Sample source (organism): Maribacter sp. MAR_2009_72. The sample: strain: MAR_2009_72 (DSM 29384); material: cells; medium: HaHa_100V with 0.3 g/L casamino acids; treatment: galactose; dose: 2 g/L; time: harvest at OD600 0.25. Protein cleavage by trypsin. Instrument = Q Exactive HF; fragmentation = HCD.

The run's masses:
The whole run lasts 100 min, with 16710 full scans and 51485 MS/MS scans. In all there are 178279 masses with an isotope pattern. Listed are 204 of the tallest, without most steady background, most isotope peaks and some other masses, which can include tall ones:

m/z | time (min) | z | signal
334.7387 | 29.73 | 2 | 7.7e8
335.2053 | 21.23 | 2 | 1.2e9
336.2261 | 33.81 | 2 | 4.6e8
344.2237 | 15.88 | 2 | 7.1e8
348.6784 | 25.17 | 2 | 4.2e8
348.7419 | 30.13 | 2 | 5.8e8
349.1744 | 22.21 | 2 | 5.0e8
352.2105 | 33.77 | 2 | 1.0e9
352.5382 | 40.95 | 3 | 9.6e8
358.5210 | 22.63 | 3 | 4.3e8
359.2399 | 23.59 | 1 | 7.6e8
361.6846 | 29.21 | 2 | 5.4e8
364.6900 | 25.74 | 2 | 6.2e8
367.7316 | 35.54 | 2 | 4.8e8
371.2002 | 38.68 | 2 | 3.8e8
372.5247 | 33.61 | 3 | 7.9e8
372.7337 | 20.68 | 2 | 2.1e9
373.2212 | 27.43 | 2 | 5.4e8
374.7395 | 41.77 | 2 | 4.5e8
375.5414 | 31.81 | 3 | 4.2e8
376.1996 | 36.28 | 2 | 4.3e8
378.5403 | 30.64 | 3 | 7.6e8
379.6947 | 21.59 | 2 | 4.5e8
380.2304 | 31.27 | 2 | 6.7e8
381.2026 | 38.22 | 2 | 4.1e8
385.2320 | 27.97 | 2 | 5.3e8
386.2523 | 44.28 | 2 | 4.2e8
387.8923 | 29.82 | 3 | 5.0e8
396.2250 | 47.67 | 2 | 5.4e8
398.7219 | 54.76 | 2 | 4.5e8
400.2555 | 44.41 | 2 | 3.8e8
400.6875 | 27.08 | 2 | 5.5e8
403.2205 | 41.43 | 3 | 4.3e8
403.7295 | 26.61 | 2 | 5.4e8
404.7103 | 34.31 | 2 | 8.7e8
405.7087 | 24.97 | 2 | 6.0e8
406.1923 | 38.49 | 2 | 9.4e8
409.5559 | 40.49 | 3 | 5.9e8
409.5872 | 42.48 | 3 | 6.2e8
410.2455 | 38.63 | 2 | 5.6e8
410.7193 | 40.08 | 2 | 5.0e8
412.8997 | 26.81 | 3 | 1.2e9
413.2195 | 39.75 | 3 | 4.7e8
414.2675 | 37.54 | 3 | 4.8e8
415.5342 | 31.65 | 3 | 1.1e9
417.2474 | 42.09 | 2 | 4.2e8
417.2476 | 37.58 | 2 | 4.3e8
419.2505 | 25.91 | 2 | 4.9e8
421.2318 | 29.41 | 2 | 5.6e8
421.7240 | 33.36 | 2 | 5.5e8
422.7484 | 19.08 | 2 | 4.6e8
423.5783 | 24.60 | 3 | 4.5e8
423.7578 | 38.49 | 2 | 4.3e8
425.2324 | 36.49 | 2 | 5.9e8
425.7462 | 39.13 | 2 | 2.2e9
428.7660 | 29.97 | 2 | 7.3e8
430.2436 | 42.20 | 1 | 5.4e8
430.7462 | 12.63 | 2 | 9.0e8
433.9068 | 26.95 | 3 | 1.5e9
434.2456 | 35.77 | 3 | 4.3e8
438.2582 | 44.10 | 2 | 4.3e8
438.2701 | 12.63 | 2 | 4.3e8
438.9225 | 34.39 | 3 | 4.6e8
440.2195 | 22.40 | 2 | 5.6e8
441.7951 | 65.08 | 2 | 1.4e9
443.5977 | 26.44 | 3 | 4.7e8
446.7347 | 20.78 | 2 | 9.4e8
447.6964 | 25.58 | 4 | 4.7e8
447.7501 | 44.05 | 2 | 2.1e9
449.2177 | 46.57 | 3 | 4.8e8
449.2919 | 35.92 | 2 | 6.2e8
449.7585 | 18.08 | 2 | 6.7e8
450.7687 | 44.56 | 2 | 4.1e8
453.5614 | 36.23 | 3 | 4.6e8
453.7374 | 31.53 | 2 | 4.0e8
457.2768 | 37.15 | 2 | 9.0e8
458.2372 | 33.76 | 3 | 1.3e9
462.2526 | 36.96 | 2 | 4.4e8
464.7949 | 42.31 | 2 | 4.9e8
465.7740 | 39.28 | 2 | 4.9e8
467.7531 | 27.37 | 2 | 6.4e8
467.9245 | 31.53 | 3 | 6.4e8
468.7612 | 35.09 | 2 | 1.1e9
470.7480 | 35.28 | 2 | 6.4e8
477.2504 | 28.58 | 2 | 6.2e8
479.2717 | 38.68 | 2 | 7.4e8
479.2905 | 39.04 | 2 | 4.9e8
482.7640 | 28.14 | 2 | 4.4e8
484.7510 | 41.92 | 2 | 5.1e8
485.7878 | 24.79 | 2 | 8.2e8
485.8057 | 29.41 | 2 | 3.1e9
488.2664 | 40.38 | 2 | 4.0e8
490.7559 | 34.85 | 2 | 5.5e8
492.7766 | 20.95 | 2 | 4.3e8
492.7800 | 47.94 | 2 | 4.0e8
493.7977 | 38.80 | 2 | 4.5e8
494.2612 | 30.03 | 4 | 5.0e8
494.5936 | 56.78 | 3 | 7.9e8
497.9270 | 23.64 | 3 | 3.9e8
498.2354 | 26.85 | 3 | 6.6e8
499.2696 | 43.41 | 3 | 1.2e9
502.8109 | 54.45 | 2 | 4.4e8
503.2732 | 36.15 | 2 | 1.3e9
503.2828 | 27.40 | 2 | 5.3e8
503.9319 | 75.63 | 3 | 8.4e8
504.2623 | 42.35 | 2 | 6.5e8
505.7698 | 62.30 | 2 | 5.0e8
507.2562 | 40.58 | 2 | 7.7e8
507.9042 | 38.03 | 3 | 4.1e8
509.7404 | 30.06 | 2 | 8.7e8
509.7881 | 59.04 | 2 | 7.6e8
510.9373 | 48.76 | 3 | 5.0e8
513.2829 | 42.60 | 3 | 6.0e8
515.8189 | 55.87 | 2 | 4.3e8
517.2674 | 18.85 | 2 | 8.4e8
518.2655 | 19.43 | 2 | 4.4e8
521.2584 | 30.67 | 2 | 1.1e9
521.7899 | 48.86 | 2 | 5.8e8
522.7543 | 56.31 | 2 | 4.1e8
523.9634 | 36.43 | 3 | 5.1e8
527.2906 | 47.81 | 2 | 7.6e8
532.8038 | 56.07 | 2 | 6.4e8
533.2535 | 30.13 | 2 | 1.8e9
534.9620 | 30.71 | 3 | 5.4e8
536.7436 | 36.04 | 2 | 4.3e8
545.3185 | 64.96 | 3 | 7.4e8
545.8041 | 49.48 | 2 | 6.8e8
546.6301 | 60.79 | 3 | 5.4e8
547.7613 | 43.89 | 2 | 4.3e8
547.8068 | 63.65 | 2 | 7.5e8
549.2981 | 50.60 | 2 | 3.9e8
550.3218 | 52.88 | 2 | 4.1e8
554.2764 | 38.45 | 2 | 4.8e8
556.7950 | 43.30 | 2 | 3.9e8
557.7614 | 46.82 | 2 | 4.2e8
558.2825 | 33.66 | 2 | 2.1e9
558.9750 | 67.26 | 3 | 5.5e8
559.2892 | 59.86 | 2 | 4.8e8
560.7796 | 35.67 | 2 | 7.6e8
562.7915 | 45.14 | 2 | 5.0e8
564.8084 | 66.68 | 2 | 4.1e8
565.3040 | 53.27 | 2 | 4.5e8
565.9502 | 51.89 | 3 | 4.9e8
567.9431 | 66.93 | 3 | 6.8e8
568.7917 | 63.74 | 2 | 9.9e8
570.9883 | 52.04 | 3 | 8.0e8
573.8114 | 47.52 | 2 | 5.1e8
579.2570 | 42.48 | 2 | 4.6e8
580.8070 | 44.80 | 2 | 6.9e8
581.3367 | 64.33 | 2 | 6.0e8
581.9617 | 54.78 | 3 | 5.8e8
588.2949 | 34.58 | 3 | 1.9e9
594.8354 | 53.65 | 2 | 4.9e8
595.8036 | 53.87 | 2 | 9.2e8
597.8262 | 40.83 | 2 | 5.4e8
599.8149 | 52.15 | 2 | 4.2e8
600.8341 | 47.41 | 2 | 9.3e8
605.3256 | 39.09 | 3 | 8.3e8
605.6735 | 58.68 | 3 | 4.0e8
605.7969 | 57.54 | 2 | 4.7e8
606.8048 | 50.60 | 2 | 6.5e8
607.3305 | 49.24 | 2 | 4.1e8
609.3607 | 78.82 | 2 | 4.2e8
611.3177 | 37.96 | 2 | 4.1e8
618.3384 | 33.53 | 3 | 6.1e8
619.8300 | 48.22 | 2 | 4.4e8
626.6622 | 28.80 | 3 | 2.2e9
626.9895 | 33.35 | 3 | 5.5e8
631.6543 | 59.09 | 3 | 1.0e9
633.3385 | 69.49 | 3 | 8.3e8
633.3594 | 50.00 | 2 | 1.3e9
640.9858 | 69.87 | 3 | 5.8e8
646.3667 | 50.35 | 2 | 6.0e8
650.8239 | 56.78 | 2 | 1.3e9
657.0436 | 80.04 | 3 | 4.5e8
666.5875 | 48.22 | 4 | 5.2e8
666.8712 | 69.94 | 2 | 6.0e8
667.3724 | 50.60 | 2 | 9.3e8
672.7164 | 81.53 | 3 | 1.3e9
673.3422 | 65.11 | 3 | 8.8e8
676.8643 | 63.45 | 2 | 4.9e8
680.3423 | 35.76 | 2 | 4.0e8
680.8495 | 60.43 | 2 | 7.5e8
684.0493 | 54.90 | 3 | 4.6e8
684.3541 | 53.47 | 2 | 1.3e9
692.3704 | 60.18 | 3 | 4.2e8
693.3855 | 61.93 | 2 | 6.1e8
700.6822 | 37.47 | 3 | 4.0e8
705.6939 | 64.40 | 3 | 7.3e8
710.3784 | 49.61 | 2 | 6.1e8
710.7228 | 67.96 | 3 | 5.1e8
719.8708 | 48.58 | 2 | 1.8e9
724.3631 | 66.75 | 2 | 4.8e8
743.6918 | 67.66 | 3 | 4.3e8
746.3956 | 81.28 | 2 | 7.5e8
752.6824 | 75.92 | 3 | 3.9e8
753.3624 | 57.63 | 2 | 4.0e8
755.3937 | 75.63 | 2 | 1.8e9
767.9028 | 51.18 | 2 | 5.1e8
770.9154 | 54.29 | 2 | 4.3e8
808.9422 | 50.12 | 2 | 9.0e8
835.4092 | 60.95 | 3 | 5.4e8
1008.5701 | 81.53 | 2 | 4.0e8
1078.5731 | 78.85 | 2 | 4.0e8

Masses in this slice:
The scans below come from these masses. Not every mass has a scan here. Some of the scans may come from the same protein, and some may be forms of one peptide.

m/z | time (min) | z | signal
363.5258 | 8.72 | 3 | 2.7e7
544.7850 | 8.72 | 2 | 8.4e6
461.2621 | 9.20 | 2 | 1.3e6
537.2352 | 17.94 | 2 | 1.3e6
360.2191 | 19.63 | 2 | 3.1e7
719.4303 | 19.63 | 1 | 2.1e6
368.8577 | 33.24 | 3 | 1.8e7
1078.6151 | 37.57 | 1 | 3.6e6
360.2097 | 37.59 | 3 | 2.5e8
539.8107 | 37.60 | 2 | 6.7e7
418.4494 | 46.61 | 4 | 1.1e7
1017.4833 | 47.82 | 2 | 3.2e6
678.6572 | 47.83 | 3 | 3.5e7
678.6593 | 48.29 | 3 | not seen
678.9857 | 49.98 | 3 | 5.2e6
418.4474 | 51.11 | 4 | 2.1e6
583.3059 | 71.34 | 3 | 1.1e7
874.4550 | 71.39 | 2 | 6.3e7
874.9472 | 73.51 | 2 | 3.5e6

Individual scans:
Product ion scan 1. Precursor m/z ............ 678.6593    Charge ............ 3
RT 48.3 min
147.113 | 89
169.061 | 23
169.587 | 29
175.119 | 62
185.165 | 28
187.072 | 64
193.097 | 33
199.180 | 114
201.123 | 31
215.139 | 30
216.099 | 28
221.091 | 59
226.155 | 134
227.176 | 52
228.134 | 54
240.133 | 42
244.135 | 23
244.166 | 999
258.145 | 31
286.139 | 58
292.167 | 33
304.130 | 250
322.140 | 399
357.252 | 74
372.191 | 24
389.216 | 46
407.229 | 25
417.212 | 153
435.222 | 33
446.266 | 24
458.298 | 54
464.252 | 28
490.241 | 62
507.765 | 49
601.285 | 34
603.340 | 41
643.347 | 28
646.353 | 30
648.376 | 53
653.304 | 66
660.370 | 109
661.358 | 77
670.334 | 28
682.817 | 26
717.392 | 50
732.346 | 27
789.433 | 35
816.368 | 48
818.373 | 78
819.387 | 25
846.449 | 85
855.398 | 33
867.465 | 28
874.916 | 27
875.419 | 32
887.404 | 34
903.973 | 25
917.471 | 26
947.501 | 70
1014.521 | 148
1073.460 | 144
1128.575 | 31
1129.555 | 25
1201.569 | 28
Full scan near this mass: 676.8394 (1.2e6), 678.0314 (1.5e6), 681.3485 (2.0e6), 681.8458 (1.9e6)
What it could be: {"EGVIGDVYKGEAYYSNNR": "99%"}
Protein: Gfo/Idh/MocA family oxidoreductase (V1I91_16355, A0ABU7IXD0, Maribacter cobaltidurans)
Peak assignments: y(1)+ (175.12) | y(4)+ (490.24) | y(5)+ (653.30) | y(6)+ (816.37) | y(7)+ (887.40) | y(9)+ (1073.46) | y(10)+ (1201.57) | y(10)++ (601.29) | y(11)++ (682.82) | y(12)++ (732.35) | y(14)++ (818.37) | y(15)++ (874.92) | b(2)+ (187.07) | b(3)+ (286.14) | b(7)+ (670.33) | b(2)-H2O+ (169.06) | b(11)-H2O+ (1129.56) | a(3)+ (258.15) | y(15)++ 13C (875.42)

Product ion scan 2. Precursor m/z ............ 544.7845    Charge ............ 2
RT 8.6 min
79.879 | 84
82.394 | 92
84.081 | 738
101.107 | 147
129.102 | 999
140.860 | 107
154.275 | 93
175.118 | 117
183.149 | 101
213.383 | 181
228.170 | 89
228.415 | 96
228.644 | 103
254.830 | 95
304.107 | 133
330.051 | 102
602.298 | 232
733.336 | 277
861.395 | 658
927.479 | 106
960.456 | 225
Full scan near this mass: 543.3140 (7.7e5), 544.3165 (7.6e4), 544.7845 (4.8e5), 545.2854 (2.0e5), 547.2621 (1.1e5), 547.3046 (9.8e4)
What it could be: {"KVQMGNQQR": "99%"}
Protein: Gfo/Idh/MocA family oxidoreductase (V1I91_16355, A0ABU7IXD0, Maribacter cobaltidurans)
Peak assignments: y(1)+ (175.12) | y(5)+ (602.30) | y(6)+ (733.34) | y(7)+ (861.40) | y(8)+ (960.46) | b(2)+ (228.17) | a(1)+ (101.11) | imm(K-NH3) (84.08)

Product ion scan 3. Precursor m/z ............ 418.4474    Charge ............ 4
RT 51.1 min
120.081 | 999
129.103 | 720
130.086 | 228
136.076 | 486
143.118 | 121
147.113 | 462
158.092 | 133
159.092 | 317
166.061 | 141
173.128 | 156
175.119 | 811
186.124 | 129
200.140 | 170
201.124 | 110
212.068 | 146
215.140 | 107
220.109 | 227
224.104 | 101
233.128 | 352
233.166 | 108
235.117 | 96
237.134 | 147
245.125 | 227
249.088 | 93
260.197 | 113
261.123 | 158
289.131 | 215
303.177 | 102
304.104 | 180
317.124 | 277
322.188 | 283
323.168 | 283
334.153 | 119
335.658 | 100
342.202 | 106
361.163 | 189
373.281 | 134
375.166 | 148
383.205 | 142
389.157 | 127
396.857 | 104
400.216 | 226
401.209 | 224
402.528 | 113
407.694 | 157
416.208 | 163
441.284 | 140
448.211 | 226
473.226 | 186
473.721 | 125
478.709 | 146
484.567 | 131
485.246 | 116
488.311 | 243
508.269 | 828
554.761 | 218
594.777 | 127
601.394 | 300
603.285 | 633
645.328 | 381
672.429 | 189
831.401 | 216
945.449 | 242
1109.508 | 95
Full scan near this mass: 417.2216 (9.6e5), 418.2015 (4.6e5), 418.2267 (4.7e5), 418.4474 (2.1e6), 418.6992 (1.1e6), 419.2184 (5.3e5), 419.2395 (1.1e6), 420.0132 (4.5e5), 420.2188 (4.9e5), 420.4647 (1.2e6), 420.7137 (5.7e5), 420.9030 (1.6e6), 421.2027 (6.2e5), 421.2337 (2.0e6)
What it could be: {"DNVHPYNWHWFR": "95%"}
Protein: Gfo/Idh/MocA family oxidoreductase (V1I91_16355, A0ABU7IXD0, Maribacter cobaltidurans)
Peak assignments: y(1)+ (175.12) | y(2)+ (322.19) | y(3)+ (508.27) | y(4)+ (645.33) | y(4)++ (323.17) | y(5)+ (831.40) | y(5)++ (416.21) | y(6)+ (945.45) | y(6)++ (473.23) | y(7)++ (554.76) | y(8)++ (603.29) | y(8)+++ (402.53) | y(9)+++ (448.21) | y(1)-NH3+ (158.09) | y(5)-NH3++ (407.69) | y(8)-NH3++ (594.78) | b(2)-H2O+ (212.07) | internal PY-CO (233.13) | internal VH (237.13) | internal PY (261.12) | internal PYN (375.17) | imm(F) (120.08) | imm(Y) (136.08) | imm(W) (159.09)

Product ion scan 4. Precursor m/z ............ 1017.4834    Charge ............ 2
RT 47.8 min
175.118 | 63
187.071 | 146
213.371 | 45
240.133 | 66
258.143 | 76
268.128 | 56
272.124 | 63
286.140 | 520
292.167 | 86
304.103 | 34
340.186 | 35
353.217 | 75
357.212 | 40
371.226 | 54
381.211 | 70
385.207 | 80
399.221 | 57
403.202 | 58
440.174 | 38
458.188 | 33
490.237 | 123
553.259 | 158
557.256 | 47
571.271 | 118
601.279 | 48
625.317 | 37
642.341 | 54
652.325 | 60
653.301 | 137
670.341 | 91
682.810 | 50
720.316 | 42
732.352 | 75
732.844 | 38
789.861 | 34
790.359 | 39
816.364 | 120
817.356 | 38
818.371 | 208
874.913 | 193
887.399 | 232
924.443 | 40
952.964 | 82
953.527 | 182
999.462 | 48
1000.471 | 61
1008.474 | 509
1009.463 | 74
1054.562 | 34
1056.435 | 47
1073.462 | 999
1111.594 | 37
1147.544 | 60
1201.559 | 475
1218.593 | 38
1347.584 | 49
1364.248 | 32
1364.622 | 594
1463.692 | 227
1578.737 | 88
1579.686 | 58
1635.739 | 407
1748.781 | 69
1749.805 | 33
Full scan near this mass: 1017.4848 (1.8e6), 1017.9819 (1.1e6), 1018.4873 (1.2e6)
The same neutral mass as scan 1, at another charge and at about the same time. Shared peaks include scan 1's y(7)+, y(9)+, y(10)+, y(10)++, y(11)++, y(12)++, y(14)++ and y(15)++.
What it could be: {"EGVIGDVYKGEAYYSNNR": "99%"}
Protein: Gfo/Idh/MocA family oxidoreductase (V1I91_16355, A0ABU7IXD0, Maribacter cobaltidurans)
Peak assignments: y(1)+ (175.12) | y(3)+ (403.20) | y(4)+ (490.24) | y(5)+ (653.30) | y(6)+ (816.36) | y(7)+ (887.40) | y(9)+ (1073.46) | y(10)+ (1201.56) | y(10)++ (601.28) | y(11)+ (1364.62) | y(11)++ (682.81) | y(12)+ (1463.69) | y(12)++ (732.35) | y(13)++ (789.86) | y(14)+ (1635.74) | y(14)++ (818.37) | y(15)++ (874.91) | y(16)++ (924.44) | y(17)++ (952.96) | b(2)+ (187.07) | b(3)+ (286.14) | b(4)+ (399.22) | b(6)+ (571.27) | b(7)+ (670.34) | b(12)+ (1218.59) | y(9)-NH3+ (1056.44) | y(11)-NH3+ (1347.58) | b(3)-H2O+ (268.13) | b(4)-H2O+ (381.21) | b(6)-H2O+ (553.26) | b(7)-H2O+ (652.33) | a(3)+ (258.14) | a(4)+ (371.23) | a(7)+ (642.34) | parent-H2O++ (1008.47) | internal GDV (272.12) | internal YK (292.17) | internal VIGD (385.21) | y(13)++ 13C (790.36)

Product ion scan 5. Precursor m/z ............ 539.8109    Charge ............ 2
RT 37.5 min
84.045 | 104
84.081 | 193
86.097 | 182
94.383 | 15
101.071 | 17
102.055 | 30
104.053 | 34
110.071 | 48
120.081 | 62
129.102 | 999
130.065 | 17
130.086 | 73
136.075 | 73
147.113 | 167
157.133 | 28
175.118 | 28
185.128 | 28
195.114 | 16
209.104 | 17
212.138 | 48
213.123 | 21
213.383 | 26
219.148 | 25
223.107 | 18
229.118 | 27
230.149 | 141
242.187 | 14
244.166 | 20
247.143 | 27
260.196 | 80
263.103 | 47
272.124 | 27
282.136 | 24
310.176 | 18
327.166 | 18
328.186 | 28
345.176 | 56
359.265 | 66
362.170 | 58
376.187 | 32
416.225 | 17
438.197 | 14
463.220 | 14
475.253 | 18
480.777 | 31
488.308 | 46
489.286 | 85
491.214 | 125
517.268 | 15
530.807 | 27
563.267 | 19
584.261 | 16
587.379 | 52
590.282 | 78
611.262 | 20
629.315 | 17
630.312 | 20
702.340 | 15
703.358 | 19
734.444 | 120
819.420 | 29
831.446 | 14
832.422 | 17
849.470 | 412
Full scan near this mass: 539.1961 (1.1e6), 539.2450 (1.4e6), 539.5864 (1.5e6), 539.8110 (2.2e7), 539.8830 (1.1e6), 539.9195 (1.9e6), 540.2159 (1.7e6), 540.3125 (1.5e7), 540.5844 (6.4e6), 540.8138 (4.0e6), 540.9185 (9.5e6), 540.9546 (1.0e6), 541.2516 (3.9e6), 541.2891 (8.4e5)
What it could be: {"TKDFVEVLK": "99%"}
Peak assignments: y(1)+ (147.11) | y(2)+ (260.20) | y(3)+ (359.27) | y(4)+ (488.31) | y(5)+ (587.38) | y(6)+ (734.44) | y(7)+ (849.47) | y(8)++ (489.29) | b(2)+ (230.15) | b(3)+ (345.18) | b(7)+ (819.42) | y(1)-H2O+ (129.10) | y(1)-NH3+ (130.09) | y(2)-H2O+ (242.19) | y(8)-NH3++ (480.78) | b(2)-H2O+ (212.14) | b(2)-NH3+ (213.12) | b(3)-H2O+ (327.17) | b(6)-H2O+ (702.34) | parent-H2O++ (530.81) | internal FV-CO (219.15) | internal VE (229.12) | internal FV (247.14) | internal DF (263.10) | internal VEV-H2O (310.18) | internal VEV (328.19) | internal DFV (362.17) | internal FVE (376.19) | internal FVEV (475.25) | internal DFVE (491.21) | imm(E-H2O) (84.05) | imm(K-NH3) (84.08) | imm(L/I) (86.10) | imm(E) (102.06) | imm(F) (120.08)

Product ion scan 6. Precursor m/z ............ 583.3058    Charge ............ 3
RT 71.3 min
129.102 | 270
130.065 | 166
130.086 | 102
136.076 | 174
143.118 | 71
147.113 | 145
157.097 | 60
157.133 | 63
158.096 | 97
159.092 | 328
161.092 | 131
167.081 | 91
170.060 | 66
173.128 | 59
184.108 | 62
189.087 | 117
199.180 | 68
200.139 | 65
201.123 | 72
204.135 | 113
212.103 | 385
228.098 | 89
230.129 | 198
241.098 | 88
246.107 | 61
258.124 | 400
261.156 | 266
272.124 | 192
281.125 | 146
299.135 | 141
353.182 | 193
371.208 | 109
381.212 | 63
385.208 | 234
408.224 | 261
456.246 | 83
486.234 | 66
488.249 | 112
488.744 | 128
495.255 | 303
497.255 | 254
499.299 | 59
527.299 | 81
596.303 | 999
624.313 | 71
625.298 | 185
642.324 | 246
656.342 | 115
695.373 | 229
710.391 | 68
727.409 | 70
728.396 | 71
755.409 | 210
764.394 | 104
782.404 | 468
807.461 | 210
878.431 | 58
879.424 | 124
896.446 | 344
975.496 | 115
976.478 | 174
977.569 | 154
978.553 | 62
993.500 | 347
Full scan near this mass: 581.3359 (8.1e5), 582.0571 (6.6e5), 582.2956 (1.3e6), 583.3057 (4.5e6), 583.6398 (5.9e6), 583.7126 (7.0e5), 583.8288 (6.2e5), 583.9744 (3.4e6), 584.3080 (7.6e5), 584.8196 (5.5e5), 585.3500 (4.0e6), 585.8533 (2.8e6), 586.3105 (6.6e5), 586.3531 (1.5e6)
What it could be: {"WALGVDLPNSVTSFGGK": "99%"}
Protein: Gfo/Idh/MocA family oxidoreductase (V1I91_16355, A0ABU7IXD0, Maribacter cobaltidurans)
Peak assignments: y(1)+ (147.11) | y(2)+ (204.14) | y(3)+ (261.16) | y(4)+ (408.22) | y(5)+ (495.26) | y(6)+ (596.30) | y(7)+ (695.37) | y(8)+ (782.40) | y(9)+ (896.45) | y(10)+ (993.50) | y(10)++ (497.26) | b(2)+ (258.12) | b(3)+ (371.21) | b(5)+ (527.30) | b(6)+ (642.32) | b(7)+ (755.41) | y(1)-H2O+ (129.10) | y(1)-NH3+ (130.09) | y(8)-H2O+ (764.39) | y(9)-H2O+ (878.43) | y(9)-NH3+ (879.42) | y(10)-H2O+ (975.50) | y(10)-NH3+ (976.48) | y(10)-H2O++ (488.25) | y(10)-NH3++ (488.74) | b(6)-H2O+ (624.31) | a(2)+ (230.13) | a(5)+ (499.30) | a(7)+ (727.41) | internal GV (157.10) | internal TS-CO (161.09) | internal VT-CO (173.13) | internal PN-CO (184.11) | internal TS (189.09) | internal VT (201.12) | internal PN (212.10) | internal GVD (272.12) | internal PNS-H2O (281.13) | internal PNS (299.14) | internal LGVD (385.21) | imm(W) (159.09)

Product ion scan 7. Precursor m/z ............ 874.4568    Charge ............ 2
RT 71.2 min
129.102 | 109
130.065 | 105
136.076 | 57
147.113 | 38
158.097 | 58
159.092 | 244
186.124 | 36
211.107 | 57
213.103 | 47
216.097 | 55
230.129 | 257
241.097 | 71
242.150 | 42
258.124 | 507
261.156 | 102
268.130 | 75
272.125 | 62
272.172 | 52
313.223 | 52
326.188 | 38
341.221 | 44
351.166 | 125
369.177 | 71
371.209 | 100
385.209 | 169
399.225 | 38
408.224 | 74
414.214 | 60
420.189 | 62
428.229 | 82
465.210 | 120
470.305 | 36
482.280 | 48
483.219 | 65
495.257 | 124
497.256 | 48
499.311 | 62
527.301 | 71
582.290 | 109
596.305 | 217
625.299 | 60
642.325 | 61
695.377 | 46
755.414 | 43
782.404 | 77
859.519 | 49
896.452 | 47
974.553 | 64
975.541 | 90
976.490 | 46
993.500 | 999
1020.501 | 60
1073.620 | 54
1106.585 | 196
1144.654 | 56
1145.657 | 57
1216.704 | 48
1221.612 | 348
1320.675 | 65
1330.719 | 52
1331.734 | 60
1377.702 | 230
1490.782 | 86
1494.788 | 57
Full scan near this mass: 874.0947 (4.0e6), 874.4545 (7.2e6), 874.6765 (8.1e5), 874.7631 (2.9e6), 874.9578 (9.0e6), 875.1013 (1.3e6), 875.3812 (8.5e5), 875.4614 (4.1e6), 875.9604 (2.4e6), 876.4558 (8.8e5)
Same neutral mass as scan 6, in a different charge state and at about the same time. Recurring here: scan 6's y(4)+, y(5)+, y(6)+, y(7)+, y(8)+, y(9)+, y(10)+ and y(10)++.
What it could be: {"WALGVDLPNSVTSFGGK": "99%"}
Protein: Gfo/Idh/MocA family oxidoreductase (V1I91_16355, A0ABU7IXD0, Maribacter cobaltidurans)
Peak assignments: y(1)+ (147.11) | y(3)+ (261.16) | y(4)+ (408.22) | y(5)+ (495.26) | y(6)+ (596.31) | y(7)+ (695.38) | y(8)+ (782.40) | y(9)+ (896.45) | y(10)+ (993.50) | y(10)++ (497.26) | y(11)+ (1106.59) | y(12)+ (1221.61) | y(13)+ (1320.68) | y(14)+ (1377.70) | y(15)+ (1490.78) | b(2)+ (258.12) | b(3)+ (371.21) | b(4)+ (428.23) | b(5)+ (527.30) | b(6)+ (642.33) | b(7)+ (755.41) | y(1)-H2O+ (129.10) | y(2)-H2O+ (186.12) | a(2)+ (230.13) | internal ALG (242.15) | internal GVD (272.13) | internal ALGV (341.22) | internal LGVD (385.21) | imm(W) (159.09)

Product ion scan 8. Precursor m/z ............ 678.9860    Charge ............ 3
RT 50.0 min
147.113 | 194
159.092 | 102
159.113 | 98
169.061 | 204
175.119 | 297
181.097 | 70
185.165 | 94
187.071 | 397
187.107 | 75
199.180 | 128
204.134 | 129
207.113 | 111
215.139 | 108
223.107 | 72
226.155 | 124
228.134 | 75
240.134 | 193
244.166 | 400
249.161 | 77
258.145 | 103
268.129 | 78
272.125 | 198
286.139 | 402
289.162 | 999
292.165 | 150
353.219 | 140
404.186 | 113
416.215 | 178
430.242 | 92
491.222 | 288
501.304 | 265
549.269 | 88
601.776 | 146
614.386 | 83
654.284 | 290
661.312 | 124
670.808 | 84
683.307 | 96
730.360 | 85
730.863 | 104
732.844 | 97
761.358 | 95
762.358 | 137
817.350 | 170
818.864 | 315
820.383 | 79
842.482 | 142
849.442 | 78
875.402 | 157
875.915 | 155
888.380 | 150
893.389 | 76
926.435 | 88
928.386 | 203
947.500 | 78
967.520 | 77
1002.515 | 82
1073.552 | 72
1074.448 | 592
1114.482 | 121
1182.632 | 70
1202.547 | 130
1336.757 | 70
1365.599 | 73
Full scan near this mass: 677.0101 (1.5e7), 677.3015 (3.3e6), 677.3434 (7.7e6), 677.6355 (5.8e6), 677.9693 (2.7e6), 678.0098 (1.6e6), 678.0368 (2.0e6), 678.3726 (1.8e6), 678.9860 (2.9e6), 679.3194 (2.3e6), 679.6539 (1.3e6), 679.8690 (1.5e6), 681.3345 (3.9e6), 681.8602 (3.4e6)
Against scan 1, this peptide measures about 0.98 Da heavier. The peaks in common include scan 1's b(2)+, b(3)+ and y(1)+. Shifted by that mass: that scan's y(4)+ to 491.22, y(5)+ to 654.28, y(6)+ to 817.35, y(7)+ to 888.38, y(9)+ to 1074.45.
What it could be: {"EGVIGDVYKGEAYYSN[+0.9840]NR": "95%"}
Protein: Gfo/Idh/MocA family oxidoreductase (V1I91_16355, A0ABU7IXD0, Maribacter cobaltidurans)
Peak assignments: y(1)+ (175.12) | y(2)+ (289.16) | y(3)+ (404.19) | y(4)+ (491.22) | y(5)+ (654.28) | y(6)+ (817.35) | y(7)+ (888.38) | y(9)+ (1074.45) | y(10)+ (1202.55) | y(10)++ (601.78) | y(11)+ (1365.60) | y(11)++ (683.31) | y(12)++ (732.84) | y(14)++ (818.86) | y(15)++ (875.40) | b(2)+ (187.07) | b(3)+ (286.14) | b(2)-H2O+ (169.06) | b(3)-H2O+ (268.13) | a(3)+ (258.15) | internal GDV (272.13) | internal YK (292.17)

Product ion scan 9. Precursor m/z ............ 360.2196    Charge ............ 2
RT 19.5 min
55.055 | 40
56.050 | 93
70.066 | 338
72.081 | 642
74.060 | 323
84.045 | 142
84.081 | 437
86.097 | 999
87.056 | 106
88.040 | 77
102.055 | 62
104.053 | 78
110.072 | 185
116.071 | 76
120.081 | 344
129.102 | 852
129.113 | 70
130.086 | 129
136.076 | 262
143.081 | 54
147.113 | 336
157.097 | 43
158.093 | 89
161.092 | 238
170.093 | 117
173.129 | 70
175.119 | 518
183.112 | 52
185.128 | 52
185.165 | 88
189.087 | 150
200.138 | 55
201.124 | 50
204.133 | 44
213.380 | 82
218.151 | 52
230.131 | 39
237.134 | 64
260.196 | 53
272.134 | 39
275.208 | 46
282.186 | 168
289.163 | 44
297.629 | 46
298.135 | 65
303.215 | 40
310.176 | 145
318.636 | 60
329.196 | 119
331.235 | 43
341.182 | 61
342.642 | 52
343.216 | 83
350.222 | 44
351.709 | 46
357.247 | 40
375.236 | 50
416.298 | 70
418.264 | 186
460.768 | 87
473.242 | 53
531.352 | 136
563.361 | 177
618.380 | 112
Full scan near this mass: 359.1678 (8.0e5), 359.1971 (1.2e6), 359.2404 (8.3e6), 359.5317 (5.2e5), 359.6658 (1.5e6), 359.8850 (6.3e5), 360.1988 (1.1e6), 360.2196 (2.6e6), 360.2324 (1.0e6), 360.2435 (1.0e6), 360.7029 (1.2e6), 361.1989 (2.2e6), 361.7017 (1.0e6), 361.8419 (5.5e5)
What it could be: {"TSISAIK": "85%", "STISLAK": "10%"}
Protein: Gfo/Idh/MocA family oxidoreductase (V1I91_16355, A0ABU7IXD0, Maribacter cobaltidurans)
Peak assignments, taking the likeliest candidate: y(1)+ (147.11) | y(2)+ (260.20) | y(3)+ (331.24) | y(4)+ (418.26) | y(5)+ (531.35) | y(6)+ (618.38) | b(2)+ (189.09) | y(1)-H2O+ (129.10) | y(1)-NH3+ (130.09) | y(4)-NH3++ (201.12) | a(1)+ (74.06) | a(2)+ (161.09) | parent-NH3++ (351.71) | imm(K-NH3) (84.08) | imm(L/I) (86.10)

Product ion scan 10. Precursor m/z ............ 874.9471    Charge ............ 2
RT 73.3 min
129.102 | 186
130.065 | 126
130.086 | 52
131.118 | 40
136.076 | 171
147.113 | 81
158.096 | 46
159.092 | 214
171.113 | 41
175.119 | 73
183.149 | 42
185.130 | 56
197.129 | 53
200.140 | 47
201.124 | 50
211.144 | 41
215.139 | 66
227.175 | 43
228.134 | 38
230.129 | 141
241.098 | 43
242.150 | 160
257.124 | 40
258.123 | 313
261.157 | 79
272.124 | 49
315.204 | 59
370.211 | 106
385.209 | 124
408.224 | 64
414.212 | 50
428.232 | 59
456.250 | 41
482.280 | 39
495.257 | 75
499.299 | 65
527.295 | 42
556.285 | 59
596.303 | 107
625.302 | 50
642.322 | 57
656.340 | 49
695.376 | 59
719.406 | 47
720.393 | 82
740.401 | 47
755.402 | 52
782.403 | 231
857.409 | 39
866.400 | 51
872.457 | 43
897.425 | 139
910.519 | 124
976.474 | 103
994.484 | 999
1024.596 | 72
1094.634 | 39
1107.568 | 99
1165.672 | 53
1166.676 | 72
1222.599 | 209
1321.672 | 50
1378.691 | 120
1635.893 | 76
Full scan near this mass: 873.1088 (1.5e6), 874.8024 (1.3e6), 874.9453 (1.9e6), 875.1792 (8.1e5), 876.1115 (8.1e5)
Against scan 7, the neutral mass is about 0.98 Da heavier. Recurring here: scan 7's b(7)+, y(1)+, y(3)+, y(4)+, y(5)+, y(6)+, y(7)+ and y(8)+. Moved by the same mass: scan 7's y(9)+ to 897.43, y(10)+ to 994.48, y(11)+ to 1107.57, y(12)+ to 1222.60, y(13)+ to 1321.67.
What it could be: {"WALGVDLPN[+0.9840]SVTSFGGK": "99%"}
Protein: Gfo/Idh/MocA family oxidoreductase (V1I91_16355, A0ABU7IXD0, Maribacter cobaltidurans)
Peak assignments: y(1)+ (147.11) | y(3)+ (261.16) | y(4)+ (408.22) | y(5)+ (495.26) | y(6)+ (596.30) | y(7)+ (695.38) | y(8)+ (782.40) | y(9)+ (897.43) | y(10)+ (994.48) | y(11)+ (1107.57) | y(12)+ (1222.60) | y(13)+ (1321.67) | y(14)+ (1378.69) | b(2)+ (258.12) | b(4)+ (428.23) | b(5)+ (527.30) | b(6)+ (642.32) | b(7)+ (755.40) | y(1)-H2O+ (129.10) | y(1)-NH3+ (130.09) | y(10)-H2O+ (976.47) | a(2)+ (230.13) | a(5)+ (499.30) | internal LG (171.11) | internal LP-CO (183.15) | internal AL (185.13) | internal VT (201.12) | internal LP (211.14) | internal ALG (242.15) | internal GVD (272.12) | internal LGVD (385.21) | imm(W) (159.09)

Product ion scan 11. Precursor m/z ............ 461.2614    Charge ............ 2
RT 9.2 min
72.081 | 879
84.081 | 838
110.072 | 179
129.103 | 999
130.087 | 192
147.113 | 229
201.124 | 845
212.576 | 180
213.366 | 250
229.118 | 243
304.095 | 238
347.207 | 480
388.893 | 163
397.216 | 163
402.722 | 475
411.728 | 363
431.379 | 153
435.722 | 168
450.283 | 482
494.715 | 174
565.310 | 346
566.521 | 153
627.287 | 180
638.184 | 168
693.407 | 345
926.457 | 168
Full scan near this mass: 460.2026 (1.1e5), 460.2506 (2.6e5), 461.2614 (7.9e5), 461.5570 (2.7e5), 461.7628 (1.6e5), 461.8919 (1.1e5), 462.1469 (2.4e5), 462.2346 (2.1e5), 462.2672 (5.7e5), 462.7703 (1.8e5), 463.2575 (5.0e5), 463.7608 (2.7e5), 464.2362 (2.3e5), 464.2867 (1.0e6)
What it could be: {"VEKDFRK": "95%"}
Protein: Gfo/Idh/MocA family oxidoreductase (V1I91_16355, A0ABU7IXD0, Maribacter cobaltidurans)
Peak assignments: y(1)+ (147.11) | y(3)+ (450.28) | y(4)+ (565.31) | y(5)+ (693.41) | y(5)++ (347.21) | y(6)++ (411.73) | b(2)+ (229.12) | y(1)-H2O+ (129.10) | y(1)-NH3+ (130.09) | y(6)-H2O++ (402.72) | a(2)+ (201.12) | imm(V) (72.08) | imm(K-NH3) (84.08)

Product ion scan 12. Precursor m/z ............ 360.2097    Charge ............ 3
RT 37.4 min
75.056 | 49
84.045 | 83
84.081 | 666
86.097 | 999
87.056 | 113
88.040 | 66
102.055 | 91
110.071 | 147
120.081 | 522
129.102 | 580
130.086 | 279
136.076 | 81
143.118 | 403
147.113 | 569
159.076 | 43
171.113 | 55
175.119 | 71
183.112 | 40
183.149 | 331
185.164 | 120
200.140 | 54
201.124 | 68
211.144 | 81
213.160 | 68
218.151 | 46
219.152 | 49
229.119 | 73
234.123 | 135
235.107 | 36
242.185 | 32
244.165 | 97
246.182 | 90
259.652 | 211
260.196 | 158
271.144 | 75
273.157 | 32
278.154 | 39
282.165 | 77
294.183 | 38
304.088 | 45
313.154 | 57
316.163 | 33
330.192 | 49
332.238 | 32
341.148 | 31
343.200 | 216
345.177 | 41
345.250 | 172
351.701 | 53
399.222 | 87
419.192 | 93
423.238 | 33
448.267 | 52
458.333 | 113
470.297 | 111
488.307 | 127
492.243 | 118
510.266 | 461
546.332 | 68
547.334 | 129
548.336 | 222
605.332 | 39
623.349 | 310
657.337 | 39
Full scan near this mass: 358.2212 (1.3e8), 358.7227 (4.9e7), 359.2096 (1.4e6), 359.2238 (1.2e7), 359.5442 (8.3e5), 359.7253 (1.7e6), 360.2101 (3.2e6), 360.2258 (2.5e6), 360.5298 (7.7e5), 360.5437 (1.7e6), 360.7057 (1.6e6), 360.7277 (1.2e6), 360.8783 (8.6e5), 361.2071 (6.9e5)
Same neutral mass as scan 5, in a different charge state and at about the same time. Recurring here: that scan's b(3)+, y(1)+, y(2)+ and y(4)+.
What it could be: {"TKDFVEVLK": "99%"}
Peak assignments: y(1)+ (147.11) | y(2)+ (260.20) | y(4)+ (488.31) | b(3)+ (345.18) | b(4)+ (492.24) | y(1)-H2O+ (129.10) | y(1)-NH3+ (130.09) | y(2)-H2O+ (242.19) | y(4)-H2O+ (470.30) | imm(E-H2O) (84.05) | imm(K-NH3) (84.08) | imm(L/I) (86.10) | imm(D) (88.04) | imm(E) (102.06) | imm(F) (120.08)

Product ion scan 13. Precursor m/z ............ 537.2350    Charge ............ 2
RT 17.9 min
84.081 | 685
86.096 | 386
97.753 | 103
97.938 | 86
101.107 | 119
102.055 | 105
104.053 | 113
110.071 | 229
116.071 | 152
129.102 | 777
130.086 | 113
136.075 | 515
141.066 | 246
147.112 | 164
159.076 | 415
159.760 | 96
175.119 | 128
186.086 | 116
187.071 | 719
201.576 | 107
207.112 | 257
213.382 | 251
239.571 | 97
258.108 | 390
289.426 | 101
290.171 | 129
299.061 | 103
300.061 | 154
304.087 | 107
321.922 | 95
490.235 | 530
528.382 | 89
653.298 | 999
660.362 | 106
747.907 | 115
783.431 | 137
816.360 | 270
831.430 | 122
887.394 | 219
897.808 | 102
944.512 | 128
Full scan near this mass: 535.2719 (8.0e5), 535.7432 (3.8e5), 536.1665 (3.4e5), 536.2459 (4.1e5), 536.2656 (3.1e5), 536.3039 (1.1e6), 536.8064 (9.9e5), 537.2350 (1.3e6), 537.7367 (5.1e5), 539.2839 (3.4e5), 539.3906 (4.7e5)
Relative to scan 4, the neutral mass is about 960.50 Da lighter. Recurring here: that scan's y(1)+, y(4)+, y(5)+, y(6)+ and y(7)+.
What it could be: {"GEAYYSNNR": "99%"}
Protein: Gfo/Idh/MocA family oxidoreductase (V1I91_16355, A0ABU7IXD0, Maribacter cobaltidurans)
Peak assignments: y(1)+ (175.12) | y(4)+ (490.24) | y(5)+ (653.30) | y(6)+ (816.36) | y(7)+ (887.39) | b(2)+ (187.07) | b(3)+ (258.11) | a(2)+ (159.08) | imm(E) (102.06) | imm(Y) (136.08)

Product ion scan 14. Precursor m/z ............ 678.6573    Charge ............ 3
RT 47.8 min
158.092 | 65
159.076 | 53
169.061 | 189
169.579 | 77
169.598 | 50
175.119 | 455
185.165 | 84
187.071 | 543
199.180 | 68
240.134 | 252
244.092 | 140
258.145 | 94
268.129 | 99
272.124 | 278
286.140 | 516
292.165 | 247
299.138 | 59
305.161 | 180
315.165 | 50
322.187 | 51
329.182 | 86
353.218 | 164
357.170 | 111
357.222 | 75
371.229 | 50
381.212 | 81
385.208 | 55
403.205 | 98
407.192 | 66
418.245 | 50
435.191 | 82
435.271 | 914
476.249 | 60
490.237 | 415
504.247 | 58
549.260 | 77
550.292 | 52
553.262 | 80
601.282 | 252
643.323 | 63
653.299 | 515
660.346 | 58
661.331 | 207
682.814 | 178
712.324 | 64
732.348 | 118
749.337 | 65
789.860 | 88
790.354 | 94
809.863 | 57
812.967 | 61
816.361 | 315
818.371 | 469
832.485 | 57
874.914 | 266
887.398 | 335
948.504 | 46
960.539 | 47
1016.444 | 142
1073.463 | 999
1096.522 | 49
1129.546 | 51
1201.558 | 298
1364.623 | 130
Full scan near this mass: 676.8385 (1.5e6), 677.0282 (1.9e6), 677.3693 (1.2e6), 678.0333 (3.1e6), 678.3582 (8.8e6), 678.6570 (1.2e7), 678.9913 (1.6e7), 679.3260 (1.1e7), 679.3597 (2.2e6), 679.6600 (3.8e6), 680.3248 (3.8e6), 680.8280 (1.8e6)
Same neutral mass as scan 4, at another charge and at about the same time. Shared peaks include that scan's y(10)+, y(10)++, y(11)+, y(11)++, y(12)++, y(13)++, y(14)++ and y(15)++.
What it could be: {"EGVIGDVYKGEAYYSNNR": "99%"}
Protein: Gfo/Idh/MocA family oxidoreductase (V1I91_16355, A0ABU7IXD0, Maribacter cobaltidurans)
Peak assignments: y(1)+ (175.12) | y(3)+ (403.21) | y(4)+ (490.24) | y(5)+ (653.30) | y(6)+ (816.36) | y(7)+ (887.40) | y(8)+ (1016.44) | y(9)+ (1073.46) | y(10)+ (1201.56) | y(10)++ (601.28) | y(11)+ (1364.62) | y(11)++ (682.81) | y(12)++ (732.35) | y(13)++ (789.86) | y(14)++ (818.37) | y(15)++ (874.91) | b(2)+ (187.07) | b(3)+ (286.14) | y(1)-NH3+ (158.09) | y(14)-NH3++ (809.86) | b(2)-H2O+ (169.06) | b(3)-H2O+ (268.13) | b(4)-H2O+ (381.21) | b(6)-H2O+ (553.26) | b(11)-H2O+ (1129.55) | a(2)+ (159.08) | a(3)+ (258.15) | internal GDV (272.12) | internal YK (292.17) | internal KGE (315.17) | internal VIGD (385.21) | y(13)++ 13C (790.35)

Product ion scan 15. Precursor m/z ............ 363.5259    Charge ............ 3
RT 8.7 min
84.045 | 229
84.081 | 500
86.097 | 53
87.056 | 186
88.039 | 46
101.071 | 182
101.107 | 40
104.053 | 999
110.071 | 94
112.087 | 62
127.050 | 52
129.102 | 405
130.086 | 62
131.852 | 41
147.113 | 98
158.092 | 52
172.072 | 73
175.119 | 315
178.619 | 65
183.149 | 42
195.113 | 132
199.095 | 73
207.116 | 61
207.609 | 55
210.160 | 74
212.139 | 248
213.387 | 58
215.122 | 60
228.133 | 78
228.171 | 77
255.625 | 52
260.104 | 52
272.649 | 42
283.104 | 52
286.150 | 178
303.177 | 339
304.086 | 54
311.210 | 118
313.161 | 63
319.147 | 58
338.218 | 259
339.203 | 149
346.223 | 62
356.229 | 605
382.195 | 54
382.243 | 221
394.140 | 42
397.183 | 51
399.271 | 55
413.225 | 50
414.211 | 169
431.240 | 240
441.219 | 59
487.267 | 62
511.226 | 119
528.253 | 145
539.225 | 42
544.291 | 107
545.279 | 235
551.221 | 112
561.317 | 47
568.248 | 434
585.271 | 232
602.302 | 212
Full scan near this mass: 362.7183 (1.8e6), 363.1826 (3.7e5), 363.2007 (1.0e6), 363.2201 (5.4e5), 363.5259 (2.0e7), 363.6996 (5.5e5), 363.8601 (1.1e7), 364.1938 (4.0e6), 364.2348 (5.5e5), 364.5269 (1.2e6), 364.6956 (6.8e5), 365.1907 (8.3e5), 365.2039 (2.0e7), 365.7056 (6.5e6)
Same neutral mass as scan 2, in a different charge state and at about the same time. The peaks in common include that scan's b(2)+, y(1)+ and y(5)+.
What it could be: {"KVQMGNQQR": "99%"}
Protein: Gfo/Idh/MocA family oxidoreductase (V1I91_16355, A0ABU7IXD0, Maribacter cobaltidurans)
Peak assignments: y(1)+ (175.12) | y(2)+ (303.18) | y(3)+ (431.24) | y(4)+ (545.28) | y(5)+ (602.30) | b(2)+ (228.17) | b(3)+ (356.23) | b(3)++ (178.62) | b(4)+ (487.27) | b(5)+ (544.29) | b(5)++ (272.65) | y(1)-NH3+ (158.09) | y(2)-NH3+ (286.15) | y(3)-H2O+ (413.23) | y(3)-NH3+ (414.21) | y(3)-NH3++ (207.61) | y(4)-NH3+ (528.25) | y(5)-NH3+ (585.27) | b(2)-H2O+ (210.16) | b(3)-H2O+ (338.22) | b(3)-NH3+ (339.20) | a(1)+ (101.11) | internal GN (172.07) | internal VQ (228.13) | internal QM (260.10) | imm(Q-NH3) (84.05) | imm(K-NH3) (84.08) | imm(N) (87.06) | imm(Q) (101.07) | imm(M) (104.05) | imm(R-NH3) (112.09)

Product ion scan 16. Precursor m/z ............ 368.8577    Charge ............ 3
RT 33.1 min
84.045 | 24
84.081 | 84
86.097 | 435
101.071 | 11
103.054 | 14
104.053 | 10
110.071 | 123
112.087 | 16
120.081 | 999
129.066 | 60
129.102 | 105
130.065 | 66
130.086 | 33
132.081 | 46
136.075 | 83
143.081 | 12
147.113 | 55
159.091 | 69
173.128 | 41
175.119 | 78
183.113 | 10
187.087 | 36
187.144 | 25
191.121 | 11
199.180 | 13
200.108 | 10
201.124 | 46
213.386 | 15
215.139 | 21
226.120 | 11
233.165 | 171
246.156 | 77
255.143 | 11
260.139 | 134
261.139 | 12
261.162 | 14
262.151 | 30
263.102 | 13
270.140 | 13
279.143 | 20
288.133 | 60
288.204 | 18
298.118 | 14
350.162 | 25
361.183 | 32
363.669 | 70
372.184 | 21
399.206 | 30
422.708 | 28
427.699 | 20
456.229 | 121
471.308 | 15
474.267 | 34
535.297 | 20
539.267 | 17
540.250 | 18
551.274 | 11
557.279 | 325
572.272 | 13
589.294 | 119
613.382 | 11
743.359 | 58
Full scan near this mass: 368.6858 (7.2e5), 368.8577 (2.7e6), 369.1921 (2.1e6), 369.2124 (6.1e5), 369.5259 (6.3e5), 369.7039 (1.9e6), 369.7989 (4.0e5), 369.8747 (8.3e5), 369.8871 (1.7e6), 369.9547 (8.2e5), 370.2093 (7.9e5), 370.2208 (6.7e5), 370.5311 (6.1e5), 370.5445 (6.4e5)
What it could be: {"FLTWTGHSR": "70%", "FITWTGHSR": "25%"}
Protein: Gfo/Idh/MocA family oxidoreductase (V1I91_16355, A0ABU7IXD0, Maribacter cobaltidurans)
Peak assignments, taking the likeliest candidate: y(1)+ (175.12) | y(2)+ (262.15) | y(3)+ (399.21) | y(3)++ (200.11) | y(4)+ (456.23) | y(5)+ (557.28) | y(5)++ (279.14) | y(6)+ (743.36) | y(6)++ (372.18) | y(7)++ (422.71) | b(2)+ (261.16) | y(5)-H2O+ (539.27) | y(5)-NH3+ (540.25) | y(5)-H2O++ (270.14) | y(6)-NH3++ (363.67) | a(2)+ (233.17) | internal LT-CO (187.14) | internal LT (215.14) | internal TW-CO (260.14) | internal TW (288.13) | imm(L/I) (86.10) | imm(H) (110.07) | imm(R-NH3) (112.09) | imm(F) (120.08) | imm(W) (159.09)

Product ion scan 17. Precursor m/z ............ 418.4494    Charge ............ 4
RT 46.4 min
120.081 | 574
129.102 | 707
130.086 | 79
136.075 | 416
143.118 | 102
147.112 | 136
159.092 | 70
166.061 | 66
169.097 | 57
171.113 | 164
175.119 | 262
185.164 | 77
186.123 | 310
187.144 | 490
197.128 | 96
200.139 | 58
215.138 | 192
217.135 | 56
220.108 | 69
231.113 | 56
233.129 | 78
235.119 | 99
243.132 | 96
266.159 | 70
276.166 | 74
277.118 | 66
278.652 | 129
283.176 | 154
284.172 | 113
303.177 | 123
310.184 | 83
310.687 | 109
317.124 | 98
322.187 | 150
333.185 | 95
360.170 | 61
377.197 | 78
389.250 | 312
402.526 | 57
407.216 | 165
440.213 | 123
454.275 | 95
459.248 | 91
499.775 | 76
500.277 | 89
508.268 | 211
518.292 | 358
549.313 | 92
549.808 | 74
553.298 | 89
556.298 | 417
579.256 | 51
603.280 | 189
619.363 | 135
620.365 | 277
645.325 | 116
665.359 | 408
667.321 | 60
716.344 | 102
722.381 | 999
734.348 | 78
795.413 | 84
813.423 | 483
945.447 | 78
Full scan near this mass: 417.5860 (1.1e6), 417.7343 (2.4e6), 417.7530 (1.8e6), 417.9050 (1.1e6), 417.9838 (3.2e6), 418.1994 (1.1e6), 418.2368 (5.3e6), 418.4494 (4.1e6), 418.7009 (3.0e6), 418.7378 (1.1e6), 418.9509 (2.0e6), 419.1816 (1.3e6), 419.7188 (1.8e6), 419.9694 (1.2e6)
Same precursor as scan 3, but 5 min earlier. Shared peaks include that scan's y(1)+, y(2)+, y(3)+, y(4)+, y(6)+, y(8)++ and y(8)+++.
What it could be: {"DNVHPYNWHWFR": "65%", "NNVHPYNWHWFR at M+1": "25%"}
Protein: Gfo/Idh/MocA family oxidoreductase (V1I91_16355, A0ABU7IXD0, Maribacter cobaltidurans), if the peptide is right
Peak assignments, taking the likeliest candidate: y(1)+ (175.12) | y(2)+ (322.19) | y(3)+ (508.27) | y(4)+ (645.33) | y(6)+ (945.45) | y(8)++ (603.28) | y(8)+++ (402.53) | imm(F) (120.08) | imm(Y) (136.08) | imm(W) (159.09)

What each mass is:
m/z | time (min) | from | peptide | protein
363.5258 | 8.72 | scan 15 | KVQMGNQQR | Gfo/Idh/MocA family oxidoreductase (A0ABU7IXD0)
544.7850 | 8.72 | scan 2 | KVQMGNQQR | Gfo/Idh/MocA family oxidoreductase (A0ABU7IXD0)
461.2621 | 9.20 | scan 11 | VEKDFRK | Gfo/Idh/MocA family oxidoreductase (A0ABU7IXD0)
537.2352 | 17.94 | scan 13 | GEAYYSNNR | Gfo/Idh/MocA family oxidoreductase (A0ABU7IXD0)
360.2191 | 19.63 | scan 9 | TSISAIK | Gfo/Idh/MocA family oxidoreductase (A0ABU7IXD0)
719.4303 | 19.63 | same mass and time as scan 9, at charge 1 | TSISAIK | Gfo/Idh/MocA family oxidoreductase (A0ABU7IXD0)
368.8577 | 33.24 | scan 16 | FLTWTGHSR (I or L uncertain) | Gfo/Idh/MocA family oxidoreductase (A0ABU7IXD0)
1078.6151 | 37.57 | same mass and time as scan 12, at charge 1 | TKDFVEVLK | -
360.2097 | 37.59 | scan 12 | TKDFVEVLK | -
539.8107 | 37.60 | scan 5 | TKDFVEVLK | -
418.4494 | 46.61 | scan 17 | DNVHPYNWHWFR (uncertain) | Gfo/Idh/MocA family oxidoreductase (A0ABU7IXD0), if the peptide is right
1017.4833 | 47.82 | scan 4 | EGVIGDVYKGEAYYSNNR | Gfo/Idh/MocA family oxidoreductase (A0ABU7IXD0)
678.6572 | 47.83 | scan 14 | EGVIGDVYKGEAYYSNNR | Gfo/Idh/MocA family oxidoreductase (A0ABU7IXD0)
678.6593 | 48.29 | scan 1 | EGVIGDVYKGEAYYSNNR | Gfo/Idh/MocA family oxidoreductase (A0ABU7IXD0)
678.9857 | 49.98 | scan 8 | EGVIGDVYKGEAYYSN[+0.9840]NR | Gfo/Idh/MocA family oxidoreductase (A0ABU7IXD0)
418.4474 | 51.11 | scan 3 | DNVHPYNWHWFR | Gfo/Idh/MocA family oxidoreductase (A0ABU7IXD0)
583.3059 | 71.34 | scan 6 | WALGVDLPNSVTSFGGK | Gfo/Idh/MocA family oxidoreductase (A0ABU7IXD0)
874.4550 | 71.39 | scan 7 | WALGVDLPNSVTSFGGK | Gfo/Idh/MocA family oxidoreductase (A0ABU7IXD0)
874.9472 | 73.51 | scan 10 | WALGVDLPN[+0.9840]SVTSFGGK | Gfo/Idh/MocA family oxidoreductase (A0ABU7IXD0)

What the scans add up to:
- Scans 1, 2, 3, 4, 6, 7, 8, 9, 10, 11, 13, 14, 15 and 16: 8 peptides of Gfo/Idh/MocA family oxidoreductase (V1I91_16355, A0ABU7IXD0, Maribacter cobaltidurans). These scans cover residues 94-100, 159-167, 171-177, 181-198, 229-240, 260-276 and 300-308 of its 442 residues. Scan 17 may belong here too.